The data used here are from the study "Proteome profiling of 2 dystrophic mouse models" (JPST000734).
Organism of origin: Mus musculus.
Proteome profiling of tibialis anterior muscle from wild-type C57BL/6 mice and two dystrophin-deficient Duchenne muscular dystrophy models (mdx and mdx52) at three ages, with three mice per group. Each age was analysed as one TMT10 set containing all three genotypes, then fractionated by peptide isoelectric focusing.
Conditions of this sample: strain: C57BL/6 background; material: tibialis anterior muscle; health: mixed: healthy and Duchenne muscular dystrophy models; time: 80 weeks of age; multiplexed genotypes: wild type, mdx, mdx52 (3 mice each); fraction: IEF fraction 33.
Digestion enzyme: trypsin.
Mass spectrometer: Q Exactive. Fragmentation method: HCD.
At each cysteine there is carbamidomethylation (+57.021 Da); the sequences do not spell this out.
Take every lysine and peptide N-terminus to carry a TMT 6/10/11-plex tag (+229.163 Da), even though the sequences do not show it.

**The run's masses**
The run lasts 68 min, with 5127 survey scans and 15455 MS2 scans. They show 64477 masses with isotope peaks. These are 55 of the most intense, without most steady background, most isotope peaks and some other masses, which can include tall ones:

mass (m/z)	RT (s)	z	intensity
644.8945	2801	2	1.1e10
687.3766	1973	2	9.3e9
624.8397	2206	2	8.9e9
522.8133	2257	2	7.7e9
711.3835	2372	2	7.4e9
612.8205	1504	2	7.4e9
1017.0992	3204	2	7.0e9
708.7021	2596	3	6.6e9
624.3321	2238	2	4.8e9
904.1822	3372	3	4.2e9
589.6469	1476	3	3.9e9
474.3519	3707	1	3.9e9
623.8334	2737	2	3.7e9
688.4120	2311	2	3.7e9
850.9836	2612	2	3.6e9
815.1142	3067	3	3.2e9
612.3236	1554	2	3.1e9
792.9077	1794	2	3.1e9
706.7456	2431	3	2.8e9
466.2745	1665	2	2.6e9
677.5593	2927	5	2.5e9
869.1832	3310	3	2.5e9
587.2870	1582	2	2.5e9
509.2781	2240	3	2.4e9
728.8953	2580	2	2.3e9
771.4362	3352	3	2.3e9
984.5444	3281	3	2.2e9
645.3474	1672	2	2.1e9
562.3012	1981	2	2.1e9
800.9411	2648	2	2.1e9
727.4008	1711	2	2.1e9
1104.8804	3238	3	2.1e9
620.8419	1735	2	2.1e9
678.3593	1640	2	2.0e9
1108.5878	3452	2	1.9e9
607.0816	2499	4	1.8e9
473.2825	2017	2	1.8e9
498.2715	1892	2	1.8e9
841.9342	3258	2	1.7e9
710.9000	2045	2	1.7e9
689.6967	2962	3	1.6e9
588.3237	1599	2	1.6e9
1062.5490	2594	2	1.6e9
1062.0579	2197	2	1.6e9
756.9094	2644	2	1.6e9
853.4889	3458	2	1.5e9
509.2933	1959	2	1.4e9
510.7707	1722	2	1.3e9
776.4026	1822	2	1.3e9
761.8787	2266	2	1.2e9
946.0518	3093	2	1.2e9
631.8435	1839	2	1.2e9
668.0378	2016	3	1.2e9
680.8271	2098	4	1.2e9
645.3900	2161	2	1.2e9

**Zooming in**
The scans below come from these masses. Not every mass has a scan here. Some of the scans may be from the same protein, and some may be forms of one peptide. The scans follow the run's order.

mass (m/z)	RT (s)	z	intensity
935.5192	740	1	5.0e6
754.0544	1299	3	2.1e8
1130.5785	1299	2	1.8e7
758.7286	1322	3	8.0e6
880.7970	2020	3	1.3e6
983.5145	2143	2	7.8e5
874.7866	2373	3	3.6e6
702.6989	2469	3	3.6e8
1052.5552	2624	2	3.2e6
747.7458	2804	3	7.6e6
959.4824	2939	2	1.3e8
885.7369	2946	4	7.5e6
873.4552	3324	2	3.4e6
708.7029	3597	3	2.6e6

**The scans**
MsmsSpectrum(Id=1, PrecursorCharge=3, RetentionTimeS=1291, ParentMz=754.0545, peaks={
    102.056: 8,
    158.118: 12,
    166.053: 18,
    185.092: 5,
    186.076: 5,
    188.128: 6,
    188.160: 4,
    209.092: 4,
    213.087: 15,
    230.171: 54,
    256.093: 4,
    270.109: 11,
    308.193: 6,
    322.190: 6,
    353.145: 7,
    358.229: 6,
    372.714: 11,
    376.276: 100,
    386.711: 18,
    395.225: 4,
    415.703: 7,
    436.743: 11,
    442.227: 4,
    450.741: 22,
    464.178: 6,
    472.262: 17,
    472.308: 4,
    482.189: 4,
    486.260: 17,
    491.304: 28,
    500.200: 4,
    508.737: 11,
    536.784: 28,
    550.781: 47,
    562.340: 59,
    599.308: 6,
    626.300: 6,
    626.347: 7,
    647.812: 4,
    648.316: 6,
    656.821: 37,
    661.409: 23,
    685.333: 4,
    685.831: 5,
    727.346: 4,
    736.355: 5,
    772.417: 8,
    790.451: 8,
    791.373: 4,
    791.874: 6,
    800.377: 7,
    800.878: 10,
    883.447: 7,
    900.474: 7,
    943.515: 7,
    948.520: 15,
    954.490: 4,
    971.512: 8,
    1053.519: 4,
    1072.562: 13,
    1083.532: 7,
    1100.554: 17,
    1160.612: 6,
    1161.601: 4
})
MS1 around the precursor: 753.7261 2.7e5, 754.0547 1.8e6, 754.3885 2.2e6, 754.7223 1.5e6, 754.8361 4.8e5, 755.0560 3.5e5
Assigned peaks: y1 376.28; y2 491.30; y3 562.34; y4 661.41; y5 790.45; y7 948.52; b1 358.23; b3 2+ 322.19; b4 772.42; b4 2+ 386.71; b5 900.47; b5 2+ 450.74; b6 971.51; b6 2+ 486.26; b7 1100.55; b7 2+ 550.78; b8 2+ 599.31; b9 2+ 656.82; b10 2+ 685.33; b12 2+ 800.38; y12-NH3 2+ 736.36; y13-NH3 2+ 800.88; b3-NH3 626.35; b5-NH3 883.45; b5-NH3 2+ 442.23; b6-NH3 954.49; b7-NH3 1083.53; b9-H2O 2+ 647.81; b11-NH3 2+ 727.35; b12-H2O 2+ 791.37; a6 943.52; a7 1072.56; int(PD-CO) 185.09; int(PD) 213.09; int(PDG) 270.11; int(PDGTE) 500.20; immonium E 102.06; cleaved tag 230.17; b9-H2O 2+ isotope 648.32; b10 2+ isotope 685.83; b12-H2O 2+ isotope 791.87
Best candidate: QREEQAEPDGTEVADK (prob. 99%)
From: Myosin-4 (Myh4, Q5SX39) (or a close relative)

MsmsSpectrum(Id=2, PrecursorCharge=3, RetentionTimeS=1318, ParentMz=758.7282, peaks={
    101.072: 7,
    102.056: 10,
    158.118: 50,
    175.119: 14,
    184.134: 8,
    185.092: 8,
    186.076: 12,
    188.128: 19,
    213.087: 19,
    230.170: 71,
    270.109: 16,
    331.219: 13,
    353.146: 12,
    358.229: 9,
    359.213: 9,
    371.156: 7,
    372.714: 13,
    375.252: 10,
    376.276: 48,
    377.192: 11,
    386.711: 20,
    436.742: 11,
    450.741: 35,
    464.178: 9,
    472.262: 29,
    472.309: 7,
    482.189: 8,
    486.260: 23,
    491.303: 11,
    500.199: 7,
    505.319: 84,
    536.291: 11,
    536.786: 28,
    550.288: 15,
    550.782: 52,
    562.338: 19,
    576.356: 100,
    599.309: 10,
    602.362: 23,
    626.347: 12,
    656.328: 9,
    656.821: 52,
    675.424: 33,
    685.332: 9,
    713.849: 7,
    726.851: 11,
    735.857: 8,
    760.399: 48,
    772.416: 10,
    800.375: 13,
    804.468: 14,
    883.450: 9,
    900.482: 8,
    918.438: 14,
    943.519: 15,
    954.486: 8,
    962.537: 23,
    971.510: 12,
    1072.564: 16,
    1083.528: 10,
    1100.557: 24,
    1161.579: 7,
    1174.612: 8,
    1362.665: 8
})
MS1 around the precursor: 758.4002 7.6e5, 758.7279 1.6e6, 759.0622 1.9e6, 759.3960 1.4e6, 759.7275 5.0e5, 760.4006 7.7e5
Assigned peaks: nothing assigned
Best candidate: no reliable match

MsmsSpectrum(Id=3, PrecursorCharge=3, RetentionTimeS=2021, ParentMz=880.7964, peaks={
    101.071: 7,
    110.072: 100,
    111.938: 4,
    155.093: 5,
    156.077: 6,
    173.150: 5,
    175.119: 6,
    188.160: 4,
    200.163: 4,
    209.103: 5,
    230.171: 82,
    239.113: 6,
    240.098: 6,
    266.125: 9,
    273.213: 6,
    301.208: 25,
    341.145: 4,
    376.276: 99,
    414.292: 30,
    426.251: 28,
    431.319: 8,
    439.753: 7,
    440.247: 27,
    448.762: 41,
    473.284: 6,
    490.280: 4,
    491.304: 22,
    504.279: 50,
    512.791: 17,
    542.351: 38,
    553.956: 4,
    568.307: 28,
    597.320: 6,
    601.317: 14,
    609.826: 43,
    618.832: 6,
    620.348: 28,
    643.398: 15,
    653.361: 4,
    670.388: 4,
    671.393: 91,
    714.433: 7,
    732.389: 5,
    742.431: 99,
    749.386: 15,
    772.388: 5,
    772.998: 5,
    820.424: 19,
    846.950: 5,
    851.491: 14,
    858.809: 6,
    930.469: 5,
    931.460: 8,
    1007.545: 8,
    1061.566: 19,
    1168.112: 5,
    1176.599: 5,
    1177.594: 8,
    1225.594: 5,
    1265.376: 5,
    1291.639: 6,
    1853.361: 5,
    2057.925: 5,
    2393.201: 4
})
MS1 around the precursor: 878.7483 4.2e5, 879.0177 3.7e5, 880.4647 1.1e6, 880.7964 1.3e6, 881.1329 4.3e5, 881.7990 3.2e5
Assigned peaks: y1 376.28; y2 491.30; y3 620.35; y4 749.39; y5 820.42; y7 1061.57; y8 1176.60; b1 301.21; b2 414.29; b3 542.35; b4 671.39; b5 742.43; b6 2+ 440.25; b7 1007.55; b7 2+ 504.28; b8 2+ 568.31; b9 2+ 618.83; b13 2+ 846.95; y6-H2O 930.47; y6-NH3 931.46; b9-H2O 2+ 609.83; a1 273.21; a4 643.40; a5 714.43; int(AH) 209.10; int(HQ) 266.13; immonium Q 101.07; immonium H 110.07; cleaved tag 230.17
Best candidate: ALQEAHQQTLDDLQAEEDK (prob. 90%)
From: Myosin-4 (Myh4, Q5SX39) (or a close relative)

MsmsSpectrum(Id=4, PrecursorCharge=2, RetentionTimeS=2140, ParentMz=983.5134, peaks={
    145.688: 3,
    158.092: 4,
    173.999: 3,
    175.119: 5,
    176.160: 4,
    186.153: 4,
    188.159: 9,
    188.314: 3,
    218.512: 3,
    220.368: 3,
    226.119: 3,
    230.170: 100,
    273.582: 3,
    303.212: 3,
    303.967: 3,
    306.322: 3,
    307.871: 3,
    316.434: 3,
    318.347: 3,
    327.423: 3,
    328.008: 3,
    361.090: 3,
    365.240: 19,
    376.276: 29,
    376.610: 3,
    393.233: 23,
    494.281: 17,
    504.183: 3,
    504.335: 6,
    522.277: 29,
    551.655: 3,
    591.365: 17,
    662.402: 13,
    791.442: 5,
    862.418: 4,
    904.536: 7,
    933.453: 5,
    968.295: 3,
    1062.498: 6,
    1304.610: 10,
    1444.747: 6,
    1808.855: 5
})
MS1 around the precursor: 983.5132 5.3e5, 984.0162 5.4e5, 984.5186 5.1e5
Assigned peaks: y1 376.28; y2 504.34; y3 591.37; y4 662.40; y5 791.44; y6 904.54; y11 1444.75; b1 393.23; b2 522.28; b5 862.42; b6 933.45; b7 1062.50; b9 1304.61; a1 365.24; a2 494.28; cleaved tag 230.17
Best candidate: YEE[Dehydrated]TQAELEASQK (prob. 55%); else YEET[Dehydrated]QAELEASQK (prob. 30%); else another sequence or form (prob. 15%)
Same sequence; the site is what is uncertain.
From: Myosin-4 (Myh4, Q5SX39)

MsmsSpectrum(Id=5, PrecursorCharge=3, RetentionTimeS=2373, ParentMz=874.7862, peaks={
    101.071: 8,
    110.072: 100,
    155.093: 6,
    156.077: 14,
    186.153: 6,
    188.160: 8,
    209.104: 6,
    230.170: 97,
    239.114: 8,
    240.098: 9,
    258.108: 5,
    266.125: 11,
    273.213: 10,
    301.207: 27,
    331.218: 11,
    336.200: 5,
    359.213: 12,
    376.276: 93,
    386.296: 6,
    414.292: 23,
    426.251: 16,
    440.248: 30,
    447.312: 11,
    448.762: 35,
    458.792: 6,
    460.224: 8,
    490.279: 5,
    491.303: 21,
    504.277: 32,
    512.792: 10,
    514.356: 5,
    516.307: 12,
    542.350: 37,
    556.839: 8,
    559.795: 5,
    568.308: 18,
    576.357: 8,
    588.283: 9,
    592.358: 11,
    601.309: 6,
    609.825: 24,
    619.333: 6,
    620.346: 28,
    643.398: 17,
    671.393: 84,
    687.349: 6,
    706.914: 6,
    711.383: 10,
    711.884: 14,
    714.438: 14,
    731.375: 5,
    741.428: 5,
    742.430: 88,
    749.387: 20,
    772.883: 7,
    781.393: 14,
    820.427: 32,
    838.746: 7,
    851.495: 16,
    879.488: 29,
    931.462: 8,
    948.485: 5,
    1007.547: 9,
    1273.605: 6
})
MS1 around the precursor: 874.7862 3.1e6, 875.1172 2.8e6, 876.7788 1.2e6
Assigned peaks: y1 376.28; y2 491.30; y3 620.35; y4 749.39; y5 820.43; y6 948.49; y9 1273.61; b1 301.21; b2 414.29; b3 542.35; b4 671.39; b5 742.43; b6 879.49; b6 2+ 440.25; b7 1007.55; b7 2+ 504.28; b8 2+ 568.31; b12 2+ 781.39; y4-H2O 731.38; y6-NH3 931.46; b8-NH3 2+ 559.80; b9-H2O 2+ 609.83; b12-NH3 2+ 772.88; a1 273.21; a2 386.30; a3 514.36; a4 643.40; a5 714.44; a6 851.50; int(AH) 209.10; int(QE-H2O) 240.10; int(QE) 258.11; int(HQ) 266.13; immonium Q 101.07; immonium H 110.07; cleaved tag 230.17
Best candidate: ALQEAHQQTLD[Dehydrated]DLQAEEDK (prob. 35%); else ALQEAHQQTLDD[Dehydrated]LQAEEDK (prob. 35%); else ALQEAHQQT[Dehydrated]LDDLQAEEDK (prob. 20%)
Same sequence; the site is what is uncertain.
From: Myosin-4 (Myh4, Q5SX39) (or a close relative)

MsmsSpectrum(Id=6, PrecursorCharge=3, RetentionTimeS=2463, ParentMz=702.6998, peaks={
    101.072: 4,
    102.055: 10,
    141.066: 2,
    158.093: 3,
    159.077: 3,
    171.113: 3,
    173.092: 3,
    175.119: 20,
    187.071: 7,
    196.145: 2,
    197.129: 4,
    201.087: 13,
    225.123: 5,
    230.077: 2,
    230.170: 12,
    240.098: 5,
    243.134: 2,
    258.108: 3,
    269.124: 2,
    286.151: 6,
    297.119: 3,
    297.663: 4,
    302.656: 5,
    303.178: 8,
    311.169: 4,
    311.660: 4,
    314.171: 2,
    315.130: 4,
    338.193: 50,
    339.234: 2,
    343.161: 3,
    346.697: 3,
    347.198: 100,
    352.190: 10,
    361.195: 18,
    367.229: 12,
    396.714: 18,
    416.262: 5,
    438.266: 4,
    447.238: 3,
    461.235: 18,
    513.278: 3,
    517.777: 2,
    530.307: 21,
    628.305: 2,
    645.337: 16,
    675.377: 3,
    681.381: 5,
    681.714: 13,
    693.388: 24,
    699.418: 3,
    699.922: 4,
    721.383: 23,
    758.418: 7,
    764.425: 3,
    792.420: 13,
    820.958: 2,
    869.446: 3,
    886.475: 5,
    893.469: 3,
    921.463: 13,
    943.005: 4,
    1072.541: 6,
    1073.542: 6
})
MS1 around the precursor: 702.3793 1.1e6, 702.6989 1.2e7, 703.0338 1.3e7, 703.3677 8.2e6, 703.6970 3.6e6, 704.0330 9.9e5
Assigned peaks: y1 175.12; y2 303.18; y3 416.26; y4 530.31; y5 645.34; y6 758.42; y7 886.48; y9 1072.54; b1 367.23; b2 438.27; b4 2+ 311.66; b5 721.38; b5 2+ 361.20; b6 792.42; b6 2+ 396.71; b7 921.46; b7 2+ 461.24; b8 2+ 517.78; y1-NH3 158.09; y2-NH3 286.15; y4-NH3 513.28; y5-NH3 628.31; y7-NH3 869.45; b4-H2O 2+ 302.66; b5-H2O 2+ 352.19; a1 339.23; a5 693.39; a6 764.43; a7 893.47; int(GE-CO) 159.08; int(VA) 171.11; int(AE-CO) 173.09; int(GE) 187.07; int(AE) 201.09; int(EL-H2O) 225.12; int(DN) 230.08; int(EQ-H2O) 240.10; int(EL) 243.13; int(EQ) 258.11; int(GEQ-H2O) 297.12; int(AEL) 314.17; int(GEQ) 315.13; int(IDN) 343.16; immonium Q 101.07; immonium E 102.06; cleaved tag 230.17; y9 isotope 1073.54
Best candidate: HAD[Dehydrated]SVAELGEQIDNLQR (prob. 70%); else HADS[Dehydrated]VAELGEQIDNLQR (prob. 20%)
Same sequence; the site is what is uncertain.
From: Myosin-4 (Myh4, Q5SX39) (or a close relative)

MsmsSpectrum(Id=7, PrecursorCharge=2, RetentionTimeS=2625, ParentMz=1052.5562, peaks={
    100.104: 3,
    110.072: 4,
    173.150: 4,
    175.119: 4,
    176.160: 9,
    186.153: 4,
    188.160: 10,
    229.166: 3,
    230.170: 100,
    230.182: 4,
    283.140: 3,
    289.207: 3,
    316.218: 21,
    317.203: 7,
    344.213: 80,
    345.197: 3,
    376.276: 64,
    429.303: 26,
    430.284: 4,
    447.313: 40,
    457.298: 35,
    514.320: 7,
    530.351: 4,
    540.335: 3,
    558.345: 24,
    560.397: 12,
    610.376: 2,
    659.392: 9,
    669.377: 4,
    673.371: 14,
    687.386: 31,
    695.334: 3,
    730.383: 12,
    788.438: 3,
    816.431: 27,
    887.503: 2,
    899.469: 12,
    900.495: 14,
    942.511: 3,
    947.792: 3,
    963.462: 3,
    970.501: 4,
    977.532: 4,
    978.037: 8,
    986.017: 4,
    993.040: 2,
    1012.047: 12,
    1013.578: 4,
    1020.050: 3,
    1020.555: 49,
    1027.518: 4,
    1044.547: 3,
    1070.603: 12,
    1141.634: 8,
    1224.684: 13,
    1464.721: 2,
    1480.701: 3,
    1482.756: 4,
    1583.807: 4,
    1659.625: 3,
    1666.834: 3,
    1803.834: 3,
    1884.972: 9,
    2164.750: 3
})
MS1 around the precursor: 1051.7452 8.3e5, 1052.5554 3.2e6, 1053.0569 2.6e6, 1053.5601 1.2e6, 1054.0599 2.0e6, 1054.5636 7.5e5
Assigned peaks: y1 376.28; y2 447.31; y3 560.40; y6 900.50; y7 1013.58; y8 1070.60; y9 1141.63; b1 344.21; b2 457.30; b3 558.35; b4 687.39; b5 816.43; b6 963.46; y2-NH3 430.28; y10-CH4SO 1224.68; y12-CH4SO 1482.76; y13-CH4SO 1583.81; b3-H2O 540.34; b4-H2O 669.38; b6-CH4SO 899.47; b7-CH4SO 970.50; a1 316.22; a2 429.30; a3 530.35; a4 659.39; a5 788.44; p-CH4SO 2+ 1020.56; cleaved tag 230.17
Best candidate: NLTEEM[Oxidation]AGLD[Dehydrated]ENIAK (prob. 75%); else NLTEEM[Oxidation]AGLDE[Dehydrated]NIAK (prob. 10%)
Same sequence; the site is what is uncertain.
From: Myosin-4 (Myh4, Q5SX39) (or a close relative)

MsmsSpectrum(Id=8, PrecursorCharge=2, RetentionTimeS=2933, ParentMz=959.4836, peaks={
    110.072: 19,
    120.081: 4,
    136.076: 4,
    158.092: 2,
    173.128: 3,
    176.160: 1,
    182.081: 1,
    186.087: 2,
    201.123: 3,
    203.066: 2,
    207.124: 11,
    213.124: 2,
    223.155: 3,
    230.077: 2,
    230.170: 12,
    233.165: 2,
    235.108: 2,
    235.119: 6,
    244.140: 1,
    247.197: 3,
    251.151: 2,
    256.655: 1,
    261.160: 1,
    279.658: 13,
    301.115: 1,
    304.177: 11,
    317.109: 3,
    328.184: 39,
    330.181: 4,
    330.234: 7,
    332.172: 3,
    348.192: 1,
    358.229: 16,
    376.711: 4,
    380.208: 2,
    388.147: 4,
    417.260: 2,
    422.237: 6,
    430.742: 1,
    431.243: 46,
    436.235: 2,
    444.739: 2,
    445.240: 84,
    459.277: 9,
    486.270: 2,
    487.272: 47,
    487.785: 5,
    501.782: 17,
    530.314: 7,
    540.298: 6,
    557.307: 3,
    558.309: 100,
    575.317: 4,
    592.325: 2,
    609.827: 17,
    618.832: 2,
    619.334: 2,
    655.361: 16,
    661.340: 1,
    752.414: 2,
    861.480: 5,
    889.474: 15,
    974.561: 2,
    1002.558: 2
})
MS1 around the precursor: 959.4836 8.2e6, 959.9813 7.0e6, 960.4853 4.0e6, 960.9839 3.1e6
Assigned peaks: y1 182.08; b1 358.23; b2 487.27; b3 558.31; b4 655.36; b5 752.41; b6 889.47; b7 1002.56; b7 2+ 501.78; b8 2+ 575.32; b9 2+ 618.83; y2-H2O 235.11; b3-H2O 540.30; b9-H2O 2+ 609.83; a1 330.23; a2 459.28; a3 530.31; a6 861.48; a7 974.56; int(NA-CO) 158.09; int(SI-CO) 173.13; int(NA) 186.09; int(SI) 201.12; int(SD) 203.07; int(PH-CO) 207.12; int(HI-CO) 223.16; int(DN) 230.08; int(IF-CO) 233.17; int(PH) 235.12; int(HI) 251.15; int(IF) 261.16; int(DNA) 301.12; int(SDN) 317.11; int(IFS-H2O) 330.18; int(PPH) 332.17; int(IFS) 348.19; int(SDNA) 388.15; int(PPHIF) 592.33; immonium H 110.07; immonium F 120.08; immonium Y 136.08; cleaved tag 230.17; b9 2+ isotope 619.33
Best candidate: QEAPPHIFSISDNAY (prob. 99%)
From: Myosin-4 (Myh4, Q5SX39) (or a close relative)

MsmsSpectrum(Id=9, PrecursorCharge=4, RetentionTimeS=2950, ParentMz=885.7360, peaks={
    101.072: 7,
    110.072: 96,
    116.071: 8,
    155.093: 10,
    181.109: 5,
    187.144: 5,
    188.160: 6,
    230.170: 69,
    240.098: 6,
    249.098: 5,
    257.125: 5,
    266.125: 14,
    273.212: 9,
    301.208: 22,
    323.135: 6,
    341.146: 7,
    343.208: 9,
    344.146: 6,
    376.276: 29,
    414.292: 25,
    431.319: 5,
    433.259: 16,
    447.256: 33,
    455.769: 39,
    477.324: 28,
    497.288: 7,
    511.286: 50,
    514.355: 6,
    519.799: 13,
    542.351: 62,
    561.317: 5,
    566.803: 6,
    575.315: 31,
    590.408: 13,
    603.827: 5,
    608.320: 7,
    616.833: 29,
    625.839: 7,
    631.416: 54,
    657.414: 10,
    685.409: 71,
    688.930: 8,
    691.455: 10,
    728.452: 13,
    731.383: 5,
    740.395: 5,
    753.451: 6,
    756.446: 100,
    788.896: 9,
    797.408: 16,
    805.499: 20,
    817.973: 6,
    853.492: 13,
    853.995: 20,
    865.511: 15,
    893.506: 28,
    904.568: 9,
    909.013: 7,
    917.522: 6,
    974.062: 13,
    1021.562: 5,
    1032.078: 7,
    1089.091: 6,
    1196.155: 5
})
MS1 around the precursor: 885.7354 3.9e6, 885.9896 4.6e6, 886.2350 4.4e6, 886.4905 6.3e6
Against scan 3, this peptide measures about 899.55 Da heavier. Recurring here: scan 3's b1, b2, b3 and y1.
Assigned peaks: y1 376.28; y2 477.32; y3 590.41; y4 691.46; y5 805.50; y6 904.57; y7 2+ 631.42; y8 2+ 688.93; y9 2+ 753.45; y10 2+ 817.97; y11 2+ 853.49; y12 2+ 917.52; y13 2+ 974.06; y15 2+ 1089.09; y17 2+ 1196.16; b1 301.21; b2 414.29; b3 542.35; b4 685.41; b5 756.45; b6 893.51; b6 2+ 447.26; b7 1021.56; b7 2+ 511.29; b8 2+ 575.32; b9 2+ 625.84; b12 2+ 797.41; y12-NH3 2+ 909.01; b8-NH3 2+ 566.80; b9-H2O 2+ 616.83; b11-NH3 2+ 731.38; b12-NH3 2+ 788.90; a1 273.21; a3 514.36; a4 657.41; a5 728.45; a6 865.51; int(QQ) 257.13; int(HQ) 266.13; int(LDD) 344.15; immonium Q 101.07; immonium H 110.07; cleaved tag 230.17; y11 2+ isotope 854.00
Best candidate: ALQE[Methyl]AHQQTLDDLQAEEDKVNTLTK (prob. 90%)
From: Myosin-4 (Myh4, Q5SX39) (or a close relative)

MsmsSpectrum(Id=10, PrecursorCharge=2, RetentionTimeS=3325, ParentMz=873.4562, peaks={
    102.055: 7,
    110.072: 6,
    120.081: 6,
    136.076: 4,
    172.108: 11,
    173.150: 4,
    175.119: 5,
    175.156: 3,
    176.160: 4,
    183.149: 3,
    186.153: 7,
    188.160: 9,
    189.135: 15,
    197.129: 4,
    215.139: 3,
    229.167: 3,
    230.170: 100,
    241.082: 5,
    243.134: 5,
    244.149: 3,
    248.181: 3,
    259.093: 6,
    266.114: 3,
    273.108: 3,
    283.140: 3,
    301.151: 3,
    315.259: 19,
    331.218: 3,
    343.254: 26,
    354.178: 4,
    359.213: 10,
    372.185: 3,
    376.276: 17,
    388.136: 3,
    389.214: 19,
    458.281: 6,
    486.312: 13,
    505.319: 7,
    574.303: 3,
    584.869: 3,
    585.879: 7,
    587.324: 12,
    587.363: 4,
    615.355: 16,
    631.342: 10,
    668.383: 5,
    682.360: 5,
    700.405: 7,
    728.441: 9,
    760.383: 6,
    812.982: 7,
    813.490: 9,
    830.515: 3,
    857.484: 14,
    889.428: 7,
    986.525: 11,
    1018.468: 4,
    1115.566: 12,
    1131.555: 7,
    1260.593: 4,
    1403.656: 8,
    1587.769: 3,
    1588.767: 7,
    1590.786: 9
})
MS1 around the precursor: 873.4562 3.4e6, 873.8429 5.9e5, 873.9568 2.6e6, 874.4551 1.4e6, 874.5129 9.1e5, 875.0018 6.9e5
Assigned peaks: y1 175.12; y3 389.21; y5 631.34; y6 760.38; y7 889.43; y8 1018.47; y9 1131.56; y10 1260.59; y11 1403.66; b1 343.25; b2 486.31; b3 615.36; b4 728.44; b5 857.48; b6 986.53; b7 1115.57; y2-NH3 301.15; y3-NH3 372.19; a1 315.26; a3 587.36; int(EEE) 388.14; immonium E 102.06; cleaved tag 230.17
Best candidate: IE[Methyl]ELEEEIEAE[Methyl]R (prob. 65%); else IE[Methyl]ELEEEIEAER[Methyl] (prob. 10%); else IE[Methyl]ELEEELEAER[Methyl] (prob. 10%)
From: Myosin-4 (Myh4, Q5SX39) (or a close relative)

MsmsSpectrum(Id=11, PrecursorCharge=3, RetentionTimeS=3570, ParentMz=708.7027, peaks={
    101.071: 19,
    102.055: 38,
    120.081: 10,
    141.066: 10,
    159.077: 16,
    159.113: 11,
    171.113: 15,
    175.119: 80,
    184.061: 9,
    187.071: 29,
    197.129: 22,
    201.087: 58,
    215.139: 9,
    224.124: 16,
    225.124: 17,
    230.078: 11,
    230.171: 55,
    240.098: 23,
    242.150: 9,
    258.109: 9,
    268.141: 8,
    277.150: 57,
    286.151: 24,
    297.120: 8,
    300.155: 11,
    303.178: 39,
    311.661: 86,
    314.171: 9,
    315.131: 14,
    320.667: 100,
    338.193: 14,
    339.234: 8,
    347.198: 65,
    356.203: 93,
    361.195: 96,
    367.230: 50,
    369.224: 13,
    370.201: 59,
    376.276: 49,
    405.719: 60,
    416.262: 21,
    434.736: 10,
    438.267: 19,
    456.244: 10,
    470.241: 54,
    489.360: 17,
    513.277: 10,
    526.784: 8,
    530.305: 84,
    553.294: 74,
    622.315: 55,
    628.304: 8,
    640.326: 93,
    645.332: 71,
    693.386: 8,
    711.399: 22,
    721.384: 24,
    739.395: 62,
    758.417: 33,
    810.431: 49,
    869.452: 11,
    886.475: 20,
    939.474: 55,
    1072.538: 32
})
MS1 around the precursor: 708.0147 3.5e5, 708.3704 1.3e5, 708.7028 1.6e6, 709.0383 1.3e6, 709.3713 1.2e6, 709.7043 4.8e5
Assigned peaks: y1 175.12; y2 303.18; y3 416.26; y4 530.31; y5 645.33; y6 758.42; y7 886.48; y9 1072.54; b1 367.23; b2 438.27; b3 553.29; b3 2+ 277.15; b4 640.33; b4 2+ 320.67; b5 739.40; b5 2+ 370.20; b6 810.43; b6 2+ 405.72; b7 939.47; b7 2+ 470.24; b8 2+ 526.78; y2-NH3 286.15; y4-NH3 513.28; y5-NH3 628.30; y7-NH3 869.45; y7-H2O 2+ 434.74; b4-H2O 622.32; b4-H2O 2+ 311.66; b5-H2O 721.38; b5-H2O 2+ 361.20; a1 339.23; a5 711.40; int(AD-CO) 159.08; int(VA) 171.11; int(AD) 187.07; int(AE) 201.09; int(DN) 230.08; int(EQ-H2O) 240.10; int(QI) 242.15; int(EQ) 258.11; int(GEQ-H2O) 297.12; int(VAE) 300.16; int(AEL) 314.17; int(GEQ) 315.13; int(IDNL) 456.24; immonium Q 101.07; immonium E 102.06; cleaved tag 230.17
Best candidate: HADSVAELGEQIDNLQR (prob. 99%)
From: Myosin-4 (Myh4, Q5SX39) (or a close relative)

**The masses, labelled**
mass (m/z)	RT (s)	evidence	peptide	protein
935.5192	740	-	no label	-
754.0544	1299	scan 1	QREEQAEPDGTEVADK	Myh4 (or a close relative)
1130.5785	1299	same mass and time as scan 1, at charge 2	QREEQAEPDGTEVADK	Myh4 (or a close relative)
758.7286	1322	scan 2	no label	-
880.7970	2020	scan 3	ALQEAHQQTLDDLQAEEDK	Myh4 (or a close relative)
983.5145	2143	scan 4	YEE[Dehydrated]TQAELEASQK (site uncertain)	Myh4
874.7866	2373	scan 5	ALQEAHQQTLD[Dehydrated]DLQAEEDK (site uncertain)	Myh4 (or a close relative)
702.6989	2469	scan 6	HAD[Dehydrated]SVAELGEQIDNLQR (site uncertain)	Myh4 (or a close relative)
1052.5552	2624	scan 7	NLTEEM[Oxidation]AGLD[Dehydrated]ENIAK (site uncertain)	Myh4 (or a close relative)
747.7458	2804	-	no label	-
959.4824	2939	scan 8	QEAPPHIFSISDNAY	Myh4 (or a close relative)
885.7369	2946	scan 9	ALQE[Methyl]AHQQTLDDLQAEEDKVNTLTK	Myh4 (or a close relative)
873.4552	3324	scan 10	IE[Methyl]ELEEEIEAE[Methyl]R (site uncertain)	Myh4 (or a close relative)
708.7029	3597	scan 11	HADSVAELGEQIDNLQR	Myh4 (or a close relative)

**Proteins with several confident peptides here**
- Scans 1, 3, 4, 5, 6, 7, 8, 9, 10 and 11: 8 peptides of Myosin-4 (Myh4, Q5SX39). These scans cover residues 149-163, 371-386, 981-995, 1002-1026, 1119-1130, 1200-1216 and 1464-1476 of its 1939 residues. 7 of the peptides could also come from a close relative.